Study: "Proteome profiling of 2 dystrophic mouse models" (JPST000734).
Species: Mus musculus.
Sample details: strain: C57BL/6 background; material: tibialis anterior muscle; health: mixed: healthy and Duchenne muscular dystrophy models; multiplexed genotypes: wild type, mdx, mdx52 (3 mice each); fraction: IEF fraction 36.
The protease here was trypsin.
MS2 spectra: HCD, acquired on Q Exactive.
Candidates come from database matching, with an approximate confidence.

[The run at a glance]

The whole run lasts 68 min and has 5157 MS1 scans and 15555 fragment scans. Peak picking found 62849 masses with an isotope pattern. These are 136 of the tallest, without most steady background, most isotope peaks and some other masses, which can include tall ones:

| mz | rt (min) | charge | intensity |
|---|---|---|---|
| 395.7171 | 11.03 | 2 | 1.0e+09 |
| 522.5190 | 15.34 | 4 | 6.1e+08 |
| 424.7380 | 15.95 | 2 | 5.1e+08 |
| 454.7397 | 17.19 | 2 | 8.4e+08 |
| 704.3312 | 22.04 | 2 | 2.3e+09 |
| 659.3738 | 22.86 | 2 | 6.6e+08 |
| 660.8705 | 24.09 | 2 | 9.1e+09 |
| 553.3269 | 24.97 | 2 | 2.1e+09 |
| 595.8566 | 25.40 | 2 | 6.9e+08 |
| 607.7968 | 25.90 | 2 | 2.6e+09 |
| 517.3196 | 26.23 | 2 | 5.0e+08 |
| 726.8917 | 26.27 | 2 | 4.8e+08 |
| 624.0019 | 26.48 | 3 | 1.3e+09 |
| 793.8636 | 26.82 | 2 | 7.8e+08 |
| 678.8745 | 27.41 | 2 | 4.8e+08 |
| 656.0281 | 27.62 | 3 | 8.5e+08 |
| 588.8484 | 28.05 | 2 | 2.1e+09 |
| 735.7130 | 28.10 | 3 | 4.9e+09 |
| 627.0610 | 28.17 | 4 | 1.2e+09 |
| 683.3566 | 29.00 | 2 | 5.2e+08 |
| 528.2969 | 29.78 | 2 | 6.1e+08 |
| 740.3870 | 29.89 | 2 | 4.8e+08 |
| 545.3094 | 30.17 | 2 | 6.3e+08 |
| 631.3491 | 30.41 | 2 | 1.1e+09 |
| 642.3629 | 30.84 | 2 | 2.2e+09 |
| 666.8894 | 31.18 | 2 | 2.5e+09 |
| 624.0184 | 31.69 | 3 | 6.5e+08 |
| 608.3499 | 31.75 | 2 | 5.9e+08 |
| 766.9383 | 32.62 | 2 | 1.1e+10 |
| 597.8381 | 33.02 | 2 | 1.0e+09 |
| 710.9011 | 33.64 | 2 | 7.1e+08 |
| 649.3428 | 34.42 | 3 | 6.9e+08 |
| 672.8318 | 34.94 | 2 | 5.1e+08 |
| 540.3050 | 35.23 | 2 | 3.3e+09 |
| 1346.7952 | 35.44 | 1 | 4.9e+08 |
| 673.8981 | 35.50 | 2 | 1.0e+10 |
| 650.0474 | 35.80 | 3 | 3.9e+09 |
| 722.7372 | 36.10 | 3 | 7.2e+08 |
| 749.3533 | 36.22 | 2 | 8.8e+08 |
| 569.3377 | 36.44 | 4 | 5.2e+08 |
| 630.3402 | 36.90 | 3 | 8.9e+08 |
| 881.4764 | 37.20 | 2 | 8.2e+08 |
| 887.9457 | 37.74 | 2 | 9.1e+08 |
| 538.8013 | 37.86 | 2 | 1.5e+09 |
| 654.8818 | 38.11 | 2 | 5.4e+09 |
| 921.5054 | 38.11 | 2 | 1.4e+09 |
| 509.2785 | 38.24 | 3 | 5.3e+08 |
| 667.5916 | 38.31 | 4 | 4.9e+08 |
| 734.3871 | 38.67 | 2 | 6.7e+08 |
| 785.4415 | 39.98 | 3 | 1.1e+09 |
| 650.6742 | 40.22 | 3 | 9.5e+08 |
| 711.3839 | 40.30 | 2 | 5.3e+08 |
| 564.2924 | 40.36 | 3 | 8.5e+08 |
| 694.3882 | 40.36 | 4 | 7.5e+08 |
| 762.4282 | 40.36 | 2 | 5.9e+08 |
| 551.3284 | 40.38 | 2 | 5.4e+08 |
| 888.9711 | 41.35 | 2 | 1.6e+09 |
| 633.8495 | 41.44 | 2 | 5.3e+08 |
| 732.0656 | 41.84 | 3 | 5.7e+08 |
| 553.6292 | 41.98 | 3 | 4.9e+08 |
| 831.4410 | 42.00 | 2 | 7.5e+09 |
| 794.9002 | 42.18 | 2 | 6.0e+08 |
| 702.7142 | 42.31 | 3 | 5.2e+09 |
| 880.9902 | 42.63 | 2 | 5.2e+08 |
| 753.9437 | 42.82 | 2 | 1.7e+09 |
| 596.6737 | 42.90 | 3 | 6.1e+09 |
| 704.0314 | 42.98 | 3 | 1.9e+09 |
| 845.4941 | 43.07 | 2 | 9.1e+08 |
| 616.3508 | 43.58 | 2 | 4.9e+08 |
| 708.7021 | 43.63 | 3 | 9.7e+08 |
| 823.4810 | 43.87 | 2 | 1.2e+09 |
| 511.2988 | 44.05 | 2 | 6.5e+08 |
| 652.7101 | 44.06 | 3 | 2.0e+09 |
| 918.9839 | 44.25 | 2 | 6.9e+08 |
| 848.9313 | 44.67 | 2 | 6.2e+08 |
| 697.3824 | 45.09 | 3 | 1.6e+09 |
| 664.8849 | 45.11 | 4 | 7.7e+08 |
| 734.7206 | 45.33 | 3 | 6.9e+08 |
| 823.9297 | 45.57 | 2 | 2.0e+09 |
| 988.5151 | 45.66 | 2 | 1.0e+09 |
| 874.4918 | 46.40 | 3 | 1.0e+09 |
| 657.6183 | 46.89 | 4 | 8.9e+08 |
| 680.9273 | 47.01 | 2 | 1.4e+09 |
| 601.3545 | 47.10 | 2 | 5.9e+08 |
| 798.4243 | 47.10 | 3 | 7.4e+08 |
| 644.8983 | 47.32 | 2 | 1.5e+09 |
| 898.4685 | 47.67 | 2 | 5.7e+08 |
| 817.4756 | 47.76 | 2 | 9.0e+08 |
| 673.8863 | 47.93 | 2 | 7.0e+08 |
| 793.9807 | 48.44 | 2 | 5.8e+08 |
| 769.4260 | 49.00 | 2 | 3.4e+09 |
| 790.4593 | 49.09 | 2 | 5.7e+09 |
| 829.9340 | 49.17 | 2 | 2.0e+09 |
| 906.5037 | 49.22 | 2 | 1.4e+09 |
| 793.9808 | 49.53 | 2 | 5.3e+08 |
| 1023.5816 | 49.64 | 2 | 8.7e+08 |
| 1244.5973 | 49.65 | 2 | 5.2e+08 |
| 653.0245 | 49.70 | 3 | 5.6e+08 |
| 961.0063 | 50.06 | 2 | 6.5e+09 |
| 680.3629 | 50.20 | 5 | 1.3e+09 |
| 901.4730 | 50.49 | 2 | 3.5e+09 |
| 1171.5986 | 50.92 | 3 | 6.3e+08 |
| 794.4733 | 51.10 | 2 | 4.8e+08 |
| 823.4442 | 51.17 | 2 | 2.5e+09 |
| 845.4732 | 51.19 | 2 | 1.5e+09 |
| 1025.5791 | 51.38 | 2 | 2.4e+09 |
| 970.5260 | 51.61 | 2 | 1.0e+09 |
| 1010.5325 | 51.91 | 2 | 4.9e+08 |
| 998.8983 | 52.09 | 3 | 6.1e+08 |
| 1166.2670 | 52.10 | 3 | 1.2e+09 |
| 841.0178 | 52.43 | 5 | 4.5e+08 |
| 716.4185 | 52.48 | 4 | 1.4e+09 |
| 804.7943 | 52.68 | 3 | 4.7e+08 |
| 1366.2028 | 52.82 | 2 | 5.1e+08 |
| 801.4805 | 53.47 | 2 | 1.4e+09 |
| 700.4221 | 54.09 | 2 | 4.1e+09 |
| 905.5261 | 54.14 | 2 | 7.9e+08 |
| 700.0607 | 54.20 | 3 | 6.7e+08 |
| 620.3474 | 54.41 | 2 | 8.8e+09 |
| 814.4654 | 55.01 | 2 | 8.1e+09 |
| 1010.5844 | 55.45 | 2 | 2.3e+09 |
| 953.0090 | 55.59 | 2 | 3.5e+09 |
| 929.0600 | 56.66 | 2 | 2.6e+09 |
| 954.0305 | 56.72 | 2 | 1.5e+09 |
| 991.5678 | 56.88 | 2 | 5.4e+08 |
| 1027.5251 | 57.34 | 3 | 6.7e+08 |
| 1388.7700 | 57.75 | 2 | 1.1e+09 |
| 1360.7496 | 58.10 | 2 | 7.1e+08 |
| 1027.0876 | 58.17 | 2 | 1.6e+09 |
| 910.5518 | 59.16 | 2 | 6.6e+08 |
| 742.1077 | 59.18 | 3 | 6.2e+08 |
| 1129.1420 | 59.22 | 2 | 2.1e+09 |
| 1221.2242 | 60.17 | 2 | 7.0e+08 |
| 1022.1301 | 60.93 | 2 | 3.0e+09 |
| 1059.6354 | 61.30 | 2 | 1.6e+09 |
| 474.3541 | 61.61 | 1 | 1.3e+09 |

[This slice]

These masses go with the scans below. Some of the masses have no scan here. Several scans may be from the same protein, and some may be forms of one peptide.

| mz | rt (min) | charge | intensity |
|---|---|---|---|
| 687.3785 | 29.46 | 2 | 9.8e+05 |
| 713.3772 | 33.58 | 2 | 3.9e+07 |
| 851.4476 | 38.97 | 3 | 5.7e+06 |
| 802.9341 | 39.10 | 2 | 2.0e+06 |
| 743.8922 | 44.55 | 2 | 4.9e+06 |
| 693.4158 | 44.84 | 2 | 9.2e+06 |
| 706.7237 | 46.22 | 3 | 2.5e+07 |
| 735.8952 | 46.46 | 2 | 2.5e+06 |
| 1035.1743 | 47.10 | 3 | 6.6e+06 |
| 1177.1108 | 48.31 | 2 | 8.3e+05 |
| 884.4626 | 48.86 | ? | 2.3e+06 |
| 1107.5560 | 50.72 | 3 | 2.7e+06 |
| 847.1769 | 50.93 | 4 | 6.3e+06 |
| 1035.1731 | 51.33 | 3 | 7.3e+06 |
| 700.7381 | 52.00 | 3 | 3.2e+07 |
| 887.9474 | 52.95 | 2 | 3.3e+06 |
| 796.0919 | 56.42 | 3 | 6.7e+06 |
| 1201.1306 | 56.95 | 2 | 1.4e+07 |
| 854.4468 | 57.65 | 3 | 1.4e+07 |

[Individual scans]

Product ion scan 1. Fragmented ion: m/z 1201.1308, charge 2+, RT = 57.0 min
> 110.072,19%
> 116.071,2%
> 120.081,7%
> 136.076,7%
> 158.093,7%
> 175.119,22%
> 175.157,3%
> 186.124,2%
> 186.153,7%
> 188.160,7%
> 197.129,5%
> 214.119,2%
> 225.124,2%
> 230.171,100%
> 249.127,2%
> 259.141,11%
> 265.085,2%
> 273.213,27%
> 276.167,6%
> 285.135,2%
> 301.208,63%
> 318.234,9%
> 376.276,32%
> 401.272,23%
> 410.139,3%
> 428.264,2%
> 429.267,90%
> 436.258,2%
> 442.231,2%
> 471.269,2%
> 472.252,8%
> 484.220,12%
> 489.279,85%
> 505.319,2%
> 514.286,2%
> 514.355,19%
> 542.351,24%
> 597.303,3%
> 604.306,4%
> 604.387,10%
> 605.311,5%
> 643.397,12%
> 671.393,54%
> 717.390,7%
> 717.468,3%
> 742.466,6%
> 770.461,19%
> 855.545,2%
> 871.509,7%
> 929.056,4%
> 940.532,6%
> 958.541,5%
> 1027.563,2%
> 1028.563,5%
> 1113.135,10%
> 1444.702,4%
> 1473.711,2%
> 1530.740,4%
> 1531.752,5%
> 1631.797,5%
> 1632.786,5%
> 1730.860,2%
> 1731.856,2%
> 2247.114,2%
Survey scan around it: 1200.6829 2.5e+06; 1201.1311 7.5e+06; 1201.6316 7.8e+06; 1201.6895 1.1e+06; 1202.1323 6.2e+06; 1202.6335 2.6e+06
Sequence: (tmt)-AQIEVTSSYTM(diox)LVIDNVTR [good]
From: Titin (Ttn, A2ASS6)
Marked peaks:
ion	m/z
cleaved tag	230.171
b2	429.267
y4	489.279
b1	301.208
b4	671.393
a1	273.213
b3	542.351
a2	401.272
y1	175.119
b5	770.461
a3	514.355
a4	643.397
y2-NH3	259.141
y4-NH3	472.252
y1-NH3	158.093
immonium Y	136.076
b6	871.509
y6	717.390
y2	276.167
b7-H2O	940.532
a5	742.466
b7	958.541
y14	1631.797
y13+i	1531.752
y5	604.306
y13	1530.740
internal TM(diox)	265.085
y15+i	1731.856
internal NV-CO	186.124
y4-H2O	471.269
internal NV	214.119
b8-H2O	1027.563
internal VIDN	442.231
y15	1730.860

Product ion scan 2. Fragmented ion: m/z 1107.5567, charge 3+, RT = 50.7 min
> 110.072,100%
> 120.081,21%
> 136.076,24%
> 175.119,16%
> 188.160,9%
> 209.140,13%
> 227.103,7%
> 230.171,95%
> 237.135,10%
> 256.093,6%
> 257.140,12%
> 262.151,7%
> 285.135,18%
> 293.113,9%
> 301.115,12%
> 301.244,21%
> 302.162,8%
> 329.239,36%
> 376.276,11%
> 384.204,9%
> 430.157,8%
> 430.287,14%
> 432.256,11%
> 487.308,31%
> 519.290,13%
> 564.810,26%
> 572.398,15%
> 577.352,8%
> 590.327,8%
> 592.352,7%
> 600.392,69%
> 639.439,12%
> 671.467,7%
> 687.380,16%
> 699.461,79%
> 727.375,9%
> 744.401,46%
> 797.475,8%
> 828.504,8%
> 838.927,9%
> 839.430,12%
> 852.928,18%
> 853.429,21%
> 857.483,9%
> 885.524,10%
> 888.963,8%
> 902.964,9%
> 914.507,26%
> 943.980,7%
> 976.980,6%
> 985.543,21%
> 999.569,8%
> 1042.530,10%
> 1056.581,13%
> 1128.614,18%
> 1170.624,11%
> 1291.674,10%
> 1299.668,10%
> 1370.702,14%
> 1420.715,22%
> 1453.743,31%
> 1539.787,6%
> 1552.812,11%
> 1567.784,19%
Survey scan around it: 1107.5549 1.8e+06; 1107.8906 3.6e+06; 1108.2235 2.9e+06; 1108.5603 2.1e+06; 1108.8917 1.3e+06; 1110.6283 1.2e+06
Sequence: (tmt)-VTGLVEGNEYEFHVM(ox)AENAAGIGPASGISR [firm]
From: Titin (Ttn, A2ASS6)
Marked peaks:
ion	m/z
immonium H	110.072
cleaved tag	230.171
b5	699.461
b4	600.392
y8	744.401
b1	329.239
y16-CH4SO	1453.743
b3	487.308
y10	914.507
immonium Y	136.076
b11	1420.715
a1	301.244
y11	985.543
immonium F	120.081
b13^2+i	853.429
b12	1567.784
b13^2	852.928
b9	1128.614
internal FH	285.135
y1	175.119
y7	687.380
a4	572.398
b2	430.287
y15	1370.702
y5	519.290
internal HV-CO	209.140
y12	1056.581
internal EGN	301.115
internal FH-CO	257.140
y17-CH4SO	1552.812
y13	1170.624
y4	432.256
b7	885.524
internal HV	237.135
y14	1299.668
b10	1291.674
y8-NH3	727.375
internal FHV	384.204
internal EY	293.113
y9	857.483
b6	828.504
y6	590.327
b8	999.569
internal EGNE	430.157
a5	671.467
y2	262.151
a12	1539.787

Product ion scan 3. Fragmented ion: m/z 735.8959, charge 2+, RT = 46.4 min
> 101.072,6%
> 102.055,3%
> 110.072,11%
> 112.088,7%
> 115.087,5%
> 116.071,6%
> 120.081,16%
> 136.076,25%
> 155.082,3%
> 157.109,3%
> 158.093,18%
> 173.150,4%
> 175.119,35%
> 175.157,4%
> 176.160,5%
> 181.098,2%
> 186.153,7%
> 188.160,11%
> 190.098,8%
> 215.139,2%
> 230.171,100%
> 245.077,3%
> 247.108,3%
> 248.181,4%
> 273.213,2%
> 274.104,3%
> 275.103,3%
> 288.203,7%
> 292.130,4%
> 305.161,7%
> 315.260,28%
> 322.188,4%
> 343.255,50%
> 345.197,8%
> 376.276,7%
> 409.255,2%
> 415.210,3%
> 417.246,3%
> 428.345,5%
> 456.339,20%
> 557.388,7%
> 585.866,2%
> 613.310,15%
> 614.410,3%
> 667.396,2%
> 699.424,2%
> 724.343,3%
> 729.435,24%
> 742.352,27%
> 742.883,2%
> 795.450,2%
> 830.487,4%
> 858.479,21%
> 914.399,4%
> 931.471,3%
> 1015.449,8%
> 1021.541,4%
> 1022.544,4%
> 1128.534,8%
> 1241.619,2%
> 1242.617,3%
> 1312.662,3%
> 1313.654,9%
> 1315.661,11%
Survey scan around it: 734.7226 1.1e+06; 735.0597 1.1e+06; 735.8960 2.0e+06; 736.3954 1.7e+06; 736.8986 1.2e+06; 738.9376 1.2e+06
Sequence: (tmt)-LITGN(deam)EYQFR [firm]
From: Titin (Ttn, A2ASS6)
Marked peaks:
ion	m/z
cleaved tag	230.171
b1	343.255
y1	175.119
a1	315.260
y5	742.352
immonium Y	136.076
b5	729.435
b6	858.479
b2	456.339
y1-NH3	158.093
immonium F	120.081
y4	613.310
y9	1128.534
y8	1015.449
y2-NH3	305.161
b3	557.388
immonium R-NH3	112.088
immonium Q	101.072
a2	428.345
y2	322.188
a6	830.487
y7	914.399
b7+i	1022.544
b7	1021.541
internal YQ	292.130
y5-H2O	724.343
immonium E	102.055
internal N(deam)E	245.077
internal TGN(deam)	274.104
b4	614.410
y1-H2O	157.109
internal IT	215.139

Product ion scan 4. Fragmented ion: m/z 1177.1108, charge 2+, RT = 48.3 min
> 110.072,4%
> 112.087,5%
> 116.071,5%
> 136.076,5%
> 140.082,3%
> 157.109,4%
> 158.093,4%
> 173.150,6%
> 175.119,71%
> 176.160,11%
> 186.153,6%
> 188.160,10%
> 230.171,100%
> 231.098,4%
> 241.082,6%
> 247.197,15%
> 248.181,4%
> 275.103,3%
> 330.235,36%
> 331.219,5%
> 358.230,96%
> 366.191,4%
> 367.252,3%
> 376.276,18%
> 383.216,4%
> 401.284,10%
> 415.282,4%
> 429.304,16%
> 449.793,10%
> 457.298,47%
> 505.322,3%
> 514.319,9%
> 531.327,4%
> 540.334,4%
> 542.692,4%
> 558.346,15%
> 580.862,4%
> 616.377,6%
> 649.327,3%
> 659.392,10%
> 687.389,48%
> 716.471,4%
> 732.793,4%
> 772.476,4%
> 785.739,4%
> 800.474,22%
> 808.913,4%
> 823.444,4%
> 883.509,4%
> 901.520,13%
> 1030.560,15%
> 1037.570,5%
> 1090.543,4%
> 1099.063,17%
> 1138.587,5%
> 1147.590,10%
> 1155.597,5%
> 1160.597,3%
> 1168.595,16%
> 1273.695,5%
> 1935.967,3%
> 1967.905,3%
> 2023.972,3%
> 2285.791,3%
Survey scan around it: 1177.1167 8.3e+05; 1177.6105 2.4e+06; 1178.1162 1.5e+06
Sequence: (tmt)-QVTEITEIEEEYEISRR [firm]
From: Titin (Ttn, A2ASS6)
Marked peaks:
ion	m/z
cleaved tag	230.171
b1	358.230
y1	175.119
b4	687.389
b2	457.298
a1	330.235
b5	800.474
precursor-NH3^2	1168.595
a2	429.304
b7	1030.560
b3	558.346
b6	901.520
a4	659.392
y2	331.219
immonium R-NH3	112.087
immonium Y	136.076
b3-H2O	540.334
internal TE	231.098
a5	772.476
y6	823.444
y1-H2O	157.109
y1-NH3	158.093
b6-H2O	883.509
b14	1935.967

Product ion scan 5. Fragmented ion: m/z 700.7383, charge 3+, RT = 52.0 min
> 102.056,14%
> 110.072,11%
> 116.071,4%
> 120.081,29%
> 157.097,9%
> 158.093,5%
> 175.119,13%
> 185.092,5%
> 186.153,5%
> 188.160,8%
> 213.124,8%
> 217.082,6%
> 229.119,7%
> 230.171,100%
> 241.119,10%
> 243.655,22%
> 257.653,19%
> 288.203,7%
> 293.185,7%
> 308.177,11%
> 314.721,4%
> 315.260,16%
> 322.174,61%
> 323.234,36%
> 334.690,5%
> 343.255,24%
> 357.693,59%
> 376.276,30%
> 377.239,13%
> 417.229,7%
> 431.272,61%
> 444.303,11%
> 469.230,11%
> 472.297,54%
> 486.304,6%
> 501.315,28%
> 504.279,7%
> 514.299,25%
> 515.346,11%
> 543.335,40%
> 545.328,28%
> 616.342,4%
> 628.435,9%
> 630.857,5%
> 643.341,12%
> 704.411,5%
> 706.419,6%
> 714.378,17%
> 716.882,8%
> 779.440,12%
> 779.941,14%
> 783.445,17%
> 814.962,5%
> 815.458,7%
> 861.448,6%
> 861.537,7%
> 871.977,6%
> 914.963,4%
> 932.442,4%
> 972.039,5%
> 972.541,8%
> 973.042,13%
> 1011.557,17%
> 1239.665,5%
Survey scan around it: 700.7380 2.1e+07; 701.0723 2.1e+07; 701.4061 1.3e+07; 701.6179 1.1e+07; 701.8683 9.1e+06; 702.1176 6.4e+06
Sequence: (tmt)-LEAPE(me)LDLDSELRK(tmt) [good]
From: Titin (Ttn, A2ASS6)
Marked peaks:
ion	m/z
cleaved tag	230.171
y5^2	431.272
b2	472.297
b3	543.335
y3^2	323.234
y1	376.276
y7^2	545.328
b1	343.255
b7	1011.557
b5	783.445
a1	315.260
immonium E	102.056
y11^2+i	779.941
y11^2	779.440
a2	444.303
internal PE(me)LD	469.230
y3-NH3	628.435
y12^2+i	815.458
y5	861.537
b9	1239.665
y12^2	814.962
y3-NH3^2	314.721

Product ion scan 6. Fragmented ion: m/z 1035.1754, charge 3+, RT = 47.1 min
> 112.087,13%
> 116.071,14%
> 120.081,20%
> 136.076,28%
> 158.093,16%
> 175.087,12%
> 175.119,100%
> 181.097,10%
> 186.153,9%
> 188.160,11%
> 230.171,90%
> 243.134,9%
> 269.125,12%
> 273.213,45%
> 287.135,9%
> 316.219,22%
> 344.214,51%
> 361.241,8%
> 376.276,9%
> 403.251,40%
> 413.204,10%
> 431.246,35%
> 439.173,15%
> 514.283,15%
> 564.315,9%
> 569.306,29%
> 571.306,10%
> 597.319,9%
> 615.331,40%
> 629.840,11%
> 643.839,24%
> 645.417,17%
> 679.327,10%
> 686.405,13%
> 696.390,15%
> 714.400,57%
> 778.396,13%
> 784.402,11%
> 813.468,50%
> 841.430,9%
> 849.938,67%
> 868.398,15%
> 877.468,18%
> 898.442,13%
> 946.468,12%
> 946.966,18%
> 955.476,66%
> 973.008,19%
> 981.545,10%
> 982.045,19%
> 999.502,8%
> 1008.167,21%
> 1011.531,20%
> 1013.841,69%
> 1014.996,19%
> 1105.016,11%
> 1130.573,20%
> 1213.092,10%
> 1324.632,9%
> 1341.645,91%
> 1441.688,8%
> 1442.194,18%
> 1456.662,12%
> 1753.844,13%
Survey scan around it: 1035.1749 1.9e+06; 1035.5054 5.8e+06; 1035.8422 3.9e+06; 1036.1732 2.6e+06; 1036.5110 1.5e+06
Sequence: (tmt)-NSM(ox)TVVW(ox)DRPTVDGGSEINGYFLER [fair]
From: Titin (Ttn, A2ASS6), if the peptide is right
Marked peaks:
ion	m/z
y1	175.119
y12	1341.645
cleaved tag	230.171
precursor-CH4SO^3	1013.841
y17^2	955.476
b5-CH4SO	714.400
b1	344.214
b6-CH4SO	813.468
b4-CH4SO	615.331
a2	403.251
b2	431.246
immonium Y	136.076
a1	316.219
immonium F	120.081
b8-CH4SO	1130.573
y8	1011.531
y17-NH3^2	946.966
b6	877.468
y1-NH3	158.093
b3-CH4SO	514.283
y7	898.442
immonium R-NH3	112.087
y16	1753.844
b5	778.396
y13	1456.662
y17-H2O^2	946.468
y6	784.402
y19-H2O^2	1105.016
y21^2	1213.092
internal PTVD	413.204
b4	679.327
y4	564.315
internal EI	243.134
y2-NH3	287.135

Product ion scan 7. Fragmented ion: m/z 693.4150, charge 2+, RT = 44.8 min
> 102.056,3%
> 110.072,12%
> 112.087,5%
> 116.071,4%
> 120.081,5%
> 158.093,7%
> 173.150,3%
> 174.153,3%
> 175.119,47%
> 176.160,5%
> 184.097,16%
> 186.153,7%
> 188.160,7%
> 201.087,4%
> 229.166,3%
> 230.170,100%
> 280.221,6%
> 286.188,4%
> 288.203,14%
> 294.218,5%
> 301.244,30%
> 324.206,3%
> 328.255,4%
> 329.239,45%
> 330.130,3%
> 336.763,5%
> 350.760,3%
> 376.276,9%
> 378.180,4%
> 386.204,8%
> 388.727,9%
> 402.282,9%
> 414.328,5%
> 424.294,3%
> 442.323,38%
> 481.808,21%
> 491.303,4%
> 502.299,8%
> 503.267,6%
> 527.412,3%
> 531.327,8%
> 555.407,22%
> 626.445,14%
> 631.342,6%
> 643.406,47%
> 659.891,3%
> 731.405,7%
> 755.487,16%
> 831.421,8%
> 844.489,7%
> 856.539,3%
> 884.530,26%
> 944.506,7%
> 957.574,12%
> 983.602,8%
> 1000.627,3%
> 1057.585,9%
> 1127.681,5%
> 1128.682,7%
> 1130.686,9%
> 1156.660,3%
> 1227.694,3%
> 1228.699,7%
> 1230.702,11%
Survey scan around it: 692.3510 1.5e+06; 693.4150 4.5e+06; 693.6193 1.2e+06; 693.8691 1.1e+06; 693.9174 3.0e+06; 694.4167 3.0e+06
Sequence: (tmt)-VLIAEEVK(succ)R [good]
From: Titin (Ttn, A2ASS6)
Marked peaks:
ion	m/z
cleaved tag	230.170
y1	175.119
b1	329.239
b2	442.323
a1	301.244
b6	884.530
b3	555.407
b5	755.487
b4	626.445
y8	1057.585
y3	502.299
b7	983.602
y6	831.421
y2-NH3	386.204
y7	944.506
y1-NH3	158.093
y4	631.342
immonium R-NH3	112.087
a2	414.328
internal AE	201.087
a3	527.412
a6	856.539
internal AEE	330.130
immonium E	102.056

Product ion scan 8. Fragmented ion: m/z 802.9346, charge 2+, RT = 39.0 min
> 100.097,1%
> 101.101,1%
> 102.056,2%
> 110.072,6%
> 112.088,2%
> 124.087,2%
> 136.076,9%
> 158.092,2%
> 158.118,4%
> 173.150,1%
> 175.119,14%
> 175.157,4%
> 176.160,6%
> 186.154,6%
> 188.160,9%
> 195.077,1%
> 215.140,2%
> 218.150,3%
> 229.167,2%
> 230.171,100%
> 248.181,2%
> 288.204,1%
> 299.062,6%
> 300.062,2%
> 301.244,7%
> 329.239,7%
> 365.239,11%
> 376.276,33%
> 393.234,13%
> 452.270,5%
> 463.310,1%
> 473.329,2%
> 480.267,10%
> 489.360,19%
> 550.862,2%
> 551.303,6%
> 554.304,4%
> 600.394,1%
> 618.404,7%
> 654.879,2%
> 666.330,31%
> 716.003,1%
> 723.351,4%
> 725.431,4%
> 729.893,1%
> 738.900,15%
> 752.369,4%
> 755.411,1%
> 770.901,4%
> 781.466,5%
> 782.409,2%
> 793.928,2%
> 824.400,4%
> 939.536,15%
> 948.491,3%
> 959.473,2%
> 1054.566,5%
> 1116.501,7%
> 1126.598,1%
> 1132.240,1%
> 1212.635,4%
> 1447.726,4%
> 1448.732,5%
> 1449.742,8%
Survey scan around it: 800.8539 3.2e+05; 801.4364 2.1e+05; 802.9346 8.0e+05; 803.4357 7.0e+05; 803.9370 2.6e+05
Sequence: (tmt)-YSADGTYELK(tmt) [firm]
From: Titin (Ttn, A2ASS6)
Marked peaks:
ion	m/z
cleaved tag	230.171
y1	376.276
b4	666.330
y2	489.360
y6	939.536
b1	393.234
a1	365.239
b2	480.267
immonium Y	136.076
b8	1116.501
y3	618.404
b3	551.303
a2	452.270
y4	781.466
y7	1054.566
b6	824.400
b5	723.351
y9	1212.635
y8-H2O^2	554.304
precursor-H2O^2	793.928
immonium E	102.056
y3-H2O	600.394

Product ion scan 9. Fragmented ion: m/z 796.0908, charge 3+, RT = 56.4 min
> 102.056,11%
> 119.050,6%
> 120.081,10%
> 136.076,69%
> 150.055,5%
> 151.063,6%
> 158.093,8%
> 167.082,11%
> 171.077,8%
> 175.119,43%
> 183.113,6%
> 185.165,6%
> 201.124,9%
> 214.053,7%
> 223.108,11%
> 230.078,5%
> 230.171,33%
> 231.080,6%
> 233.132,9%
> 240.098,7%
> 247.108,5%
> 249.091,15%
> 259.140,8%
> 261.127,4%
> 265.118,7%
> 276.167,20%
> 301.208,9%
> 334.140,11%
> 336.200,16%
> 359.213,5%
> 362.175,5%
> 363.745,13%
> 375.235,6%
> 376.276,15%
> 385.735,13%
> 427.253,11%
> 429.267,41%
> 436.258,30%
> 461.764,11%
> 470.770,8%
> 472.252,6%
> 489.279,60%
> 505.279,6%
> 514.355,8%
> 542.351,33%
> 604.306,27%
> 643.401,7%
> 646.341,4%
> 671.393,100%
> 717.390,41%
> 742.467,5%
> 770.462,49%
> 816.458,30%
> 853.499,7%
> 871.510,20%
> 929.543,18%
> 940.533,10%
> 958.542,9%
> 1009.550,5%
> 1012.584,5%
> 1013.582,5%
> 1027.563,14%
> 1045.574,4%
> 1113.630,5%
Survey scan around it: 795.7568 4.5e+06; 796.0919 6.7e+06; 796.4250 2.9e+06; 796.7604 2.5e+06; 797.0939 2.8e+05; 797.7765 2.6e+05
Sequence: (tmt)-AQIEVTSSYTM(ox)LVIDNVTR at M+1 [firm]
From: Titin (Ttn, A2ASS6)
Marked peaks:
ion	m/z
b4	671.393
immonium Y	136.076
y4	489.279
b5	770.462
y1	175.119
b2	429.267
y6	717.390
b3	542.351
cleaved tag	230.171
y7	816.458
y5	604.306
b6	871.510
y2	276.167
y8	929.543
internal TM(ox)	249.091
b8-H2O	1027.563
immonium E	102.056
b7-H2O	940.533
b1	301.208
internal VT	201.124
internal M(ox)L-CO	233.132
b7	958.542
y2-NH3	259.140
a3	514.355
y1-NH3	158.093
b6-H2O	853.499
internal YT	265.118
a4	643.401
y4-NH3	472.252
internal VT-H2O	183.113
y3	375.235
internal TM(ox)-H2O	231.080
internal DN	230.078
a5	742.467
y9-CH4SO+i	1013.582
y9-CH4SO	1012.584
internal YT-H2O	247.108
internal TM(ox)L	362.175
y10-CH4SO	1113.630
internal M(ox)L	261.127
b8	1045.574

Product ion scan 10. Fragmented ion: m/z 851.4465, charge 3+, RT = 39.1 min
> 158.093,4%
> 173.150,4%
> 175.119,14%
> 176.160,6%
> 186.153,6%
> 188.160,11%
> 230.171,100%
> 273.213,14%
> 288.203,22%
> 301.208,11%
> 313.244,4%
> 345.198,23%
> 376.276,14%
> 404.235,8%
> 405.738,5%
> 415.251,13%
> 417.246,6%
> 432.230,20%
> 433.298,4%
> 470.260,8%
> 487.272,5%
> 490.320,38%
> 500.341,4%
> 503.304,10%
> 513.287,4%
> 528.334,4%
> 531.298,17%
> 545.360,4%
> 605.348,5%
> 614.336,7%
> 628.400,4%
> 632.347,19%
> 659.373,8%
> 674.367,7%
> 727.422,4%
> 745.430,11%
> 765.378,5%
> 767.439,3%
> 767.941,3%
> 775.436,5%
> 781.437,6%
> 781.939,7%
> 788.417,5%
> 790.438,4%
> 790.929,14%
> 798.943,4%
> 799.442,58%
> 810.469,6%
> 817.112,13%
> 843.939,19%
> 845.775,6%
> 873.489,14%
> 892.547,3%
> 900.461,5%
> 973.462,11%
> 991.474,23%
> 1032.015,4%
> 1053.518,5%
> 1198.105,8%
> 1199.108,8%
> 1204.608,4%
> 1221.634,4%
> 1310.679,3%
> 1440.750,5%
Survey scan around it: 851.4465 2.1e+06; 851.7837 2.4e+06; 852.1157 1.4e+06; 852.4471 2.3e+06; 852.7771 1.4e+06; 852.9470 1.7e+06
Sequence: (tmt)-DSVTLQW(ox)EK(tmt)PEC(cam)DGGK(tmt) [fair]
From: Titin (Ttn, A2ASS6), if the peptide is right
Marked peaks:
ion	m/z
cleaved tag	230.171
y3	490.320
b1	345.198
y7	991.474
b2	432.230
b4	632.347
b3	531.298
y1	376.276
b6	873.489
b5	745.430
y7-H2O	973.462
a3	503.304
a2	404.235
b9^2+i	781.939
b4-H2O	614.336
b9^2	781.437
precursor-NH3^3	845.775
y4	605.348
y5	765.378
b8	1204.608
y2	433.298
b13^2	1032.015
b5-H2O	727.422
b3-H2O	513.287

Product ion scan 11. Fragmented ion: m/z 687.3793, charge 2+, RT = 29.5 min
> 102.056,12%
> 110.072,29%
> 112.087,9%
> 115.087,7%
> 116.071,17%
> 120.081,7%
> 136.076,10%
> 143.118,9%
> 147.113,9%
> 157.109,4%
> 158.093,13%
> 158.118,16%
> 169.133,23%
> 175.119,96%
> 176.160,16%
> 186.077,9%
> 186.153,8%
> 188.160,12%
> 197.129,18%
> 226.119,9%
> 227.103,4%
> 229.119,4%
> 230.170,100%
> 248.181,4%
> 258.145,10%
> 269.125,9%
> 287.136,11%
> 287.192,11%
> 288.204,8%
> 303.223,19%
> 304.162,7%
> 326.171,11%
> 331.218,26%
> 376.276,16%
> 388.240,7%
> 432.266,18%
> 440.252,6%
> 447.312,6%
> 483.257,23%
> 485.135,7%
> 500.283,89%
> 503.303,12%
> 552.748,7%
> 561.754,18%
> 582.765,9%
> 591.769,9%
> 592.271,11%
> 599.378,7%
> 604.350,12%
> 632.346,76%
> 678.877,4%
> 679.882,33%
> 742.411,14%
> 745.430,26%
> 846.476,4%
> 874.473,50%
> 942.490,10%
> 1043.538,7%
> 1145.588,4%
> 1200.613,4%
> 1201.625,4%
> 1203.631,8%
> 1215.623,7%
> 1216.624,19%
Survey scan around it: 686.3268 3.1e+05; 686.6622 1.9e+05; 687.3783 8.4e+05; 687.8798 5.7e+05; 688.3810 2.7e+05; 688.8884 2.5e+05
Sequence: (tmt)-TTAEIEPVER [firm]
From: Titin (Ttn, A2ASS6)
Marked peaks:
ion	m/z
cleaved tag	230.170
y1	175.119
y4	500.283
b4	632.346
b6	874.473
b1	331.218
b5	745.430
y4-NH3	483.257
internal PV-CO	169.133
a1	303.223
b2	432.266
internal PV	197.129
y6	742.411
y1-NH3	158.093
b3	503.303
immonium E	102.056
a4	604.350
y2-NH3	287.136
internal EPV	326.171
y8	942.490
immonium R-NH3	112.087
y9	1043.538
y2	304.162
internal VE	229.119
y1-H2O	157.109
a6	846.476
internal EP	227.103

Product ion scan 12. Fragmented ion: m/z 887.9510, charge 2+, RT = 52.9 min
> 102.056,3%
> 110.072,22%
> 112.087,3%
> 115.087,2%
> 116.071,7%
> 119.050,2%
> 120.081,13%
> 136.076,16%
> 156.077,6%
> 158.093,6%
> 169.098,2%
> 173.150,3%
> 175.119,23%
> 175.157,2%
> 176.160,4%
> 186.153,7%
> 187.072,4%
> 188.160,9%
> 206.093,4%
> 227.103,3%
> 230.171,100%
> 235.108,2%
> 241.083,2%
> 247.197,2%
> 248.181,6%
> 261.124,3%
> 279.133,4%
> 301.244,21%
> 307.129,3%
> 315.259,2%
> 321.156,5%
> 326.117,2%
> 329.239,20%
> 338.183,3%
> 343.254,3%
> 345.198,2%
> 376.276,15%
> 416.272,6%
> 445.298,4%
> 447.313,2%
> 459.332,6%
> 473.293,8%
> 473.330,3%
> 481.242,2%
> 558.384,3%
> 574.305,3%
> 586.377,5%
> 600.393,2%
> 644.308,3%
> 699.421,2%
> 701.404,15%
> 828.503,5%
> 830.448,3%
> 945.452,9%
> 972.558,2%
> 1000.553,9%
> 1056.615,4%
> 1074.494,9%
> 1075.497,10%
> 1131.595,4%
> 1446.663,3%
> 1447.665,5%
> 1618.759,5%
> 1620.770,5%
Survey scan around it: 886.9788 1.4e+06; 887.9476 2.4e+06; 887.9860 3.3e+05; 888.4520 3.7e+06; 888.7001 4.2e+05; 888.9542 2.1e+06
Sequence: (tmt)-VSGLDEGLMYE(me)YR [good]
From: Titin (Ttn, A2ASS6)
Marked peaks:
ion	m/z
cleaved tag	230.171
y1	175.119
a1	301.244
b1	329.239
immonium Y	136.076
b5	701.404
y8+i	1075.497
b8	1000.553
y8	1074.494
y7	945.452
b3	473.293
b2	416.272
y1-NH3	158.093
b4	586.377
y2-NH3	321.156
y12+i	1447.665
b9	1131.595
a3	445.298
y12	1446.663
a4	558.384
immonium R-NH3	112.087
immonium E	102.056
y2	338.183
y4	644.308
b6	830.448
y3	481.242
a8	972.558

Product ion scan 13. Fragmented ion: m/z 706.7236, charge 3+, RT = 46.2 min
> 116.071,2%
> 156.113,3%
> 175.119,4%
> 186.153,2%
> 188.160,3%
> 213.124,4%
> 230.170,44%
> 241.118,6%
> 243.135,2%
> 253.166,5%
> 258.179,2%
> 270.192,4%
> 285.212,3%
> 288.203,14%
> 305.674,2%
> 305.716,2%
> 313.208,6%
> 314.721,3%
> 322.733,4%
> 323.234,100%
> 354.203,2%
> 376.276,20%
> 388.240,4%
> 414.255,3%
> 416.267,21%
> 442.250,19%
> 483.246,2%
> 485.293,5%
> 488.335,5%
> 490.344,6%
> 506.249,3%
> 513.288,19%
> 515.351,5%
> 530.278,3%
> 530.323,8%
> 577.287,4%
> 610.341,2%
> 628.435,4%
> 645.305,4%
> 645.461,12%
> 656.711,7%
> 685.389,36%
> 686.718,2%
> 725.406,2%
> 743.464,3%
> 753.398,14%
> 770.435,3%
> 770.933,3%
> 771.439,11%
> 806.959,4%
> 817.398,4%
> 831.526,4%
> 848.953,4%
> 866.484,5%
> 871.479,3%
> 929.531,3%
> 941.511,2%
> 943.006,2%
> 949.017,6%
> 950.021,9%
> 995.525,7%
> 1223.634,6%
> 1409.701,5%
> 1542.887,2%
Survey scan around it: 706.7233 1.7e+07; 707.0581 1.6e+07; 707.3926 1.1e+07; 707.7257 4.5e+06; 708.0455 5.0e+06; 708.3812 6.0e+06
Sequence: (tmt)-M(ox)EAPE(me)IELDADLRK(tmt) [good]
From: Titin (Ttn, A2ASS6)
Marked peaks:
ion	m/z
y3^2	323.234
cleaved tag	230.170
precursor-CH4SO^3	685.389
y5^2	416.267
y1	376.276
b2-CH4SO	442.250
b3-CH4SO	513.288
b5-CH4SO	753.398
y3	645.461
y11^2	771.439
y7^2	530.323
b7-CH4SO	995.525
internal PE(me)	241.118
b9-CH4SO	1223.634
b11-CH4SO	1409.701
b6-CH4SO	866.484
y2-NH3	515.351
y5	831.526
b3	577.287
y3-NH3	628.435
internal PE(me)-CO	213.124
y12^2	806.959
internal LR	270.192
b5	817.398
y13^2	871.479
y6-NH3	929.531
b2	506.249
y3-NH3^2	314.721
y4-NH3	743.464
internal PE(me)I	354.203
internal IE	243.135
b4-CH4SO	610.341
y2-NH3^2	258.179
internal PE(me)IE	483.246

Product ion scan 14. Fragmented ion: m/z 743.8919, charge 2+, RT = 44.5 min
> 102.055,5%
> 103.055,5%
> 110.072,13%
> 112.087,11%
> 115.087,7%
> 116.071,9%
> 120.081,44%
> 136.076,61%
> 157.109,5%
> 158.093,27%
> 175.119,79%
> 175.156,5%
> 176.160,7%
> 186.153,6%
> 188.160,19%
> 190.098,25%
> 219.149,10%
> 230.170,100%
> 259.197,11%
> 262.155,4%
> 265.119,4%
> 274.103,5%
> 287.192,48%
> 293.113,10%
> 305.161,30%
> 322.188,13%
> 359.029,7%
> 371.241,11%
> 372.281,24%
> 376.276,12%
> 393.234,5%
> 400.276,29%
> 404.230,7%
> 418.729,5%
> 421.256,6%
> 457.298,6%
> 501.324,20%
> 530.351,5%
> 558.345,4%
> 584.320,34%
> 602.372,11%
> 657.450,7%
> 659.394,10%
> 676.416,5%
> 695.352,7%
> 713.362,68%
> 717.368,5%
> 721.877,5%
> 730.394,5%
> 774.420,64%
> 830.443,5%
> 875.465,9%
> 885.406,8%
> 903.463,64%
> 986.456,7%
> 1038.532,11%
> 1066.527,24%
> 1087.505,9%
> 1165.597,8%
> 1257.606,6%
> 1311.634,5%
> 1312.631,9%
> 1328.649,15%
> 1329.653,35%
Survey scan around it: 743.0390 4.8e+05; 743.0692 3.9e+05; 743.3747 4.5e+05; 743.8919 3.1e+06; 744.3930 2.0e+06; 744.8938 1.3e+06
Sequence: (tmt)-GLTTGDEYVFR [firm]
From: Titin (Ttn, A2ASS6)
Marked peaks:
ion	m/z
cleaved tag	230.170
y1	175.119
y5	713.362
b6	774.420
b7	903.463
immonium Y	136.076
b1	287.192
immonium F	120.081
y4	584.320
y2-NH3	305.161
b2	400.276
y1-NH3	158.093
b8	1066.527
a2	372.281
b3	501.324
y2	322.188
a1	259.197
a8	1038.532
immonium R-NH3	112.087
b4	602.372
b5	659.394
internal EY	293.113
y9	1087.505
a7	875.465
y7	885.406
b9	1165.597
y3-NH3	404.230
y5-H2O	695.352
y8	986.456
y3	421.256
immonium E	102.055
internal TGD	274.103
y1-H2O	157.109
internal EY-CO	265.119

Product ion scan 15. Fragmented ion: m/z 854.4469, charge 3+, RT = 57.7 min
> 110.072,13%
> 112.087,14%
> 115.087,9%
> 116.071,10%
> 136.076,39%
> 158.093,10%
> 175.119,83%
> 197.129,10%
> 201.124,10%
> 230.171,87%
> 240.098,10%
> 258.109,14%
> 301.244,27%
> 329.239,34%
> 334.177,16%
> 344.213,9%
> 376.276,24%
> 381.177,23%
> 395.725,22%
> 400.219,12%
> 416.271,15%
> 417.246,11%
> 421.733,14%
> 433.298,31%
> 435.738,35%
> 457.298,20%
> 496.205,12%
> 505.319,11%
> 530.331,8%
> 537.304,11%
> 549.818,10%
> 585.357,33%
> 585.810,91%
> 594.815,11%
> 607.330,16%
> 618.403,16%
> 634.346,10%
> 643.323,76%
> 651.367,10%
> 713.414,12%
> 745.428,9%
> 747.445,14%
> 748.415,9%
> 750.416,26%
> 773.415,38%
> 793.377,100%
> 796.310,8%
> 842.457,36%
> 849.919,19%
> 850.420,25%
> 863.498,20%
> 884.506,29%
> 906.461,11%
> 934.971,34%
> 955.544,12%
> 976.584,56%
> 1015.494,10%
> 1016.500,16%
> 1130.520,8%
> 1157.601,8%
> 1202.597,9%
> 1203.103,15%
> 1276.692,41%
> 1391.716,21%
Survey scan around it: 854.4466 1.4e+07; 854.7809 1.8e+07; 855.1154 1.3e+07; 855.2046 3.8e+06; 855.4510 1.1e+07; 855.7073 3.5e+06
Sequence: (tmt)-VSW(diox)RPPADDGGADILGYILER [good]
From: Titin (Ttn, A2ASS6)
Marked peaks:
ion	m/z
b13^2	793.377
b8^2	585.810
cleaved tag	230.171
y1	175.119
b9^2	643.323
y8	976.584
y12	1276.692
immonium Y	136.076
b4-NH3	773.415
b5-NH3^2	435.738
b16^2	934.971
b1	329.239
a1	301.244
y6	750.416
b14^2+i	850.420
internal PPAD	381.177
b4^2	395.725
y13	1391.716
y7	863.498
b14^2	849.919
internal LGY	334.177
b17^2	1016.500
b2	416.271
immonium R-NH3	112.087
y3-NH3	400.219
internal PPADD	496.205
b15^2	906.461
y3	417.246
y9-H2O^2	537.304
y1-NH3	158.093
b3	634.346
y4	530.331

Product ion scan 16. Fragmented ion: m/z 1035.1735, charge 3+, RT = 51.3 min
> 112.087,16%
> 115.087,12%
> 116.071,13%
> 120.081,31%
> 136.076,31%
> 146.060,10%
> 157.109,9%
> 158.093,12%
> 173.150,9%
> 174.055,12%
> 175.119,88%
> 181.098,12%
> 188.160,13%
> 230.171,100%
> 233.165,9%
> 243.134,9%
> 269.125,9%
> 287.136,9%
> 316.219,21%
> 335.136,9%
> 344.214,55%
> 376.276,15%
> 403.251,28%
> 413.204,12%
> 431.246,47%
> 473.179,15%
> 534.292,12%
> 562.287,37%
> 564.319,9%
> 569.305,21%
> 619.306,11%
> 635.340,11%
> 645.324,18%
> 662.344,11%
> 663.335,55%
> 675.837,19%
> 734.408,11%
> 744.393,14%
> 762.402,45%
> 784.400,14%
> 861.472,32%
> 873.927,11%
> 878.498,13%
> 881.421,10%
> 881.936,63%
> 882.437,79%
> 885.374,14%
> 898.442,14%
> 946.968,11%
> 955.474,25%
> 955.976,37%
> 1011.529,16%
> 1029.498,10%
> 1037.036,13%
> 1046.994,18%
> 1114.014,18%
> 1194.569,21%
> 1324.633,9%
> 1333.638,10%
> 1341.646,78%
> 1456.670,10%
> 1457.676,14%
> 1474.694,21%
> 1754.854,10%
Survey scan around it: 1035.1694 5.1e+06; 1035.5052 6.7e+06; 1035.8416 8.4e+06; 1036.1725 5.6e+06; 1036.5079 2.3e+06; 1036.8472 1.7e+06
Sequence: (tmt)-NSMTVVW(diox)DRPTVDGGSEINGYFLER [good]
From: Titin (Ttn, A2ASS6)
Marked peaks:
ion	m/z
cleaved tag	230.171
y1	175.119
b13^2+i	882.437
y12	1341.646
b13^2	881.936
b4	663.335
b1	344.214
b2	431.246
b5	762.402
b3	562.287
y17^2+i	955.976
b6	861.472
immonium Y	136.076
immonium F	120.081
a2	403.251
y17^2	955.474
a1	316.219
b8	1194.569
b9^2	675.837
b4-H2O	645.324
b17^2	1046.994
y8	1011.529
immonium R-NH3	112.087
y13+i	1457.676
y7	898.442
y6	784.400
b5-H2O	744.393
y1-NH3	158.093
internal PTVD	413.204
a3	534.292
y17-NH3^2	946.968
a4	635.340
a5	734.408
precursor-NH3^3	1029.498
y13	1456.670
b9-NH3	1333.638
y7-NH3	881.421
y4	564.319
internal EI	243.134
y2-NH3	287.136
y1-H2O	157.109
internal NGY	335.136

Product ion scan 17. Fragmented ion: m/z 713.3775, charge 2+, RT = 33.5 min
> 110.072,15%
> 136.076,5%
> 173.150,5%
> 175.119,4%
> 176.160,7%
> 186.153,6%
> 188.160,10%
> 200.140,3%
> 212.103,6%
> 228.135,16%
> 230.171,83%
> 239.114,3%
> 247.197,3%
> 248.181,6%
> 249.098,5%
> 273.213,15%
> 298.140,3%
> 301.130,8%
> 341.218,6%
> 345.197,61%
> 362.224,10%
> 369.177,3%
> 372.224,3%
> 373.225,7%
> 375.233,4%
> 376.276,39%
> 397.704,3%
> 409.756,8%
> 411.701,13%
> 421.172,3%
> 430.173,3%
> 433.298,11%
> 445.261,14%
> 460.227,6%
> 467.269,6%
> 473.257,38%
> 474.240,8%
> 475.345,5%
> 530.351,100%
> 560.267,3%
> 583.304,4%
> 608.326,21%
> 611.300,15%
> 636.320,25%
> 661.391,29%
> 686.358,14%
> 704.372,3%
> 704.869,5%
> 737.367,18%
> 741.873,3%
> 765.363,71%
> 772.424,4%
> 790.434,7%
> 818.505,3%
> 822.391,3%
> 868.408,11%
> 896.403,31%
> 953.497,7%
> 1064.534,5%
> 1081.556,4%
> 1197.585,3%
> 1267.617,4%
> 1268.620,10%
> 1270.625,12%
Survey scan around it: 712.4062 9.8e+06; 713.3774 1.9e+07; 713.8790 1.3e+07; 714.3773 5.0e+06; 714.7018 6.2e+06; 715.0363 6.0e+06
Sequence: (tmt)-DQYEMPGK(tmt) [firm]
From: Titin (Ttn, A2ASS6)
Marked peaks:
ion	m/z
y3	530.351
cleaved tag	230.171
b4	765.363
b1	345.197
y1	376.276
b2	473.257
b5	896.403
y4	661.391
b3	636.320
a3	608.326
a4	737.367
a2	445.261
a5	868.408
y2	433.298
y5	790.434
y6	953.497
immonium Y	136.076
y7-NH3	1064.534
precursor-NH3^2	704.869
y5-H2O	772.424
y7	1081.556
internal QYE	421.172
precursor-H2O^2	704.372

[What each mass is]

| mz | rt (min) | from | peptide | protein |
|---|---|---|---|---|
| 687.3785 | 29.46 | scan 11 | (tmt)-TTAEIEPVER | Ttn |
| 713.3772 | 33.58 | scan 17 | (tmt)-DQYEMPGK(tmt) | Ttn |
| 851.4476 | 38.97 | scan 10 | (tmt)-DSVTLQW(ox)EK(tmt)PEC(cam)DGGK(tmt) (uncertain) | Ttn, if the peptide is right |
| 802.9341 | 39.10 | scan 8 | (tmt)-YSADGTYELK(tmt) | Ttn |
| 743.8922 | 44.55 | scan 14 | (tmt)-GLTTGDEYVFR | Ttn |
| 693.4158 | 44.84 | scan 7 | (tmt)-VLIAEEVK(succ)R | Ttn |
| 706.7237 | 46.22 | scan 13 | (tmt)-M(ox)EAPE(me)IELDADLRK(tmt) | Ttn |
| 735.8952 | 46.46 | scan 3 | (tmt)-LITGN(deam)EYQFR | Ttn |
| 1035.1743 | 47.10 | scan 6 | (tmt)-NSM(ox)TVVW(ox)DRPTVDGGSEINGYFLER (uncertain) | Ttn, if the peptide is right |
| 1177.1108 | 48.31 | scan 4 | (tmt)-QVTEITEIEEEYEISRR | Ttn |
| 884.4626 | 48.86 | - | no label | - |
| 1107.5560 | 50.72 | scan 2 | (tmt)-VTGLVEGNEYEFHVM(ox)AENAAGIGPASGISR | Ttn |
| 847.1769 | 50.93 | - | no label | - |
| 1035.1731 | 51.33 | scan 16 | (tmt)-NSMTVVW(diox)DRPTVDGGSEINGYFLER | Ttn |
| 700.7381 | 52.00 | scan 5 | (tmt)-LEAPE(me)LDLDSELRK(tmt) | Ttn |
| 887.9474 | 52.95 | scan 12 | (tmt)-VSGLDEGLMYE(me)YR | Ttn |
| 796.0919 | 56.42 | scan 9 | (tmt)-AQIEVTSSYTM(ox)LVIDNVTR at M+1 | Ttn |
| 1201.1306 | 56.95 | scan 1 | (tmt)-AQIEVTSSYTM(diox)LVIDNVTR | Ttn |
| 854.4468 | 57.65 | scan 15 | (tmt)-VSW(diox)RPPADDGGADILGYILER | Ttn |

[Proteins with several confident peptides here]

- Scans 1, 2, 3, 4, 5, 7, 8, 9, 11, 12, 13, 14, 15, 16 and 17: 14 peptides of Titin (Ttn, A2ASS6). These scans cover residues 25808-25821, 26891-26904, 26941-26959, 27437-27449, 27935-27945, 28869-28893, 29905-29914, 30003-30032, 31220-31229, 32036-32056, 33796-33803, 34029-34045, 34557-34566 and 34791-34799 of its 35213 residues. Scans 6 and 10 may belong here too.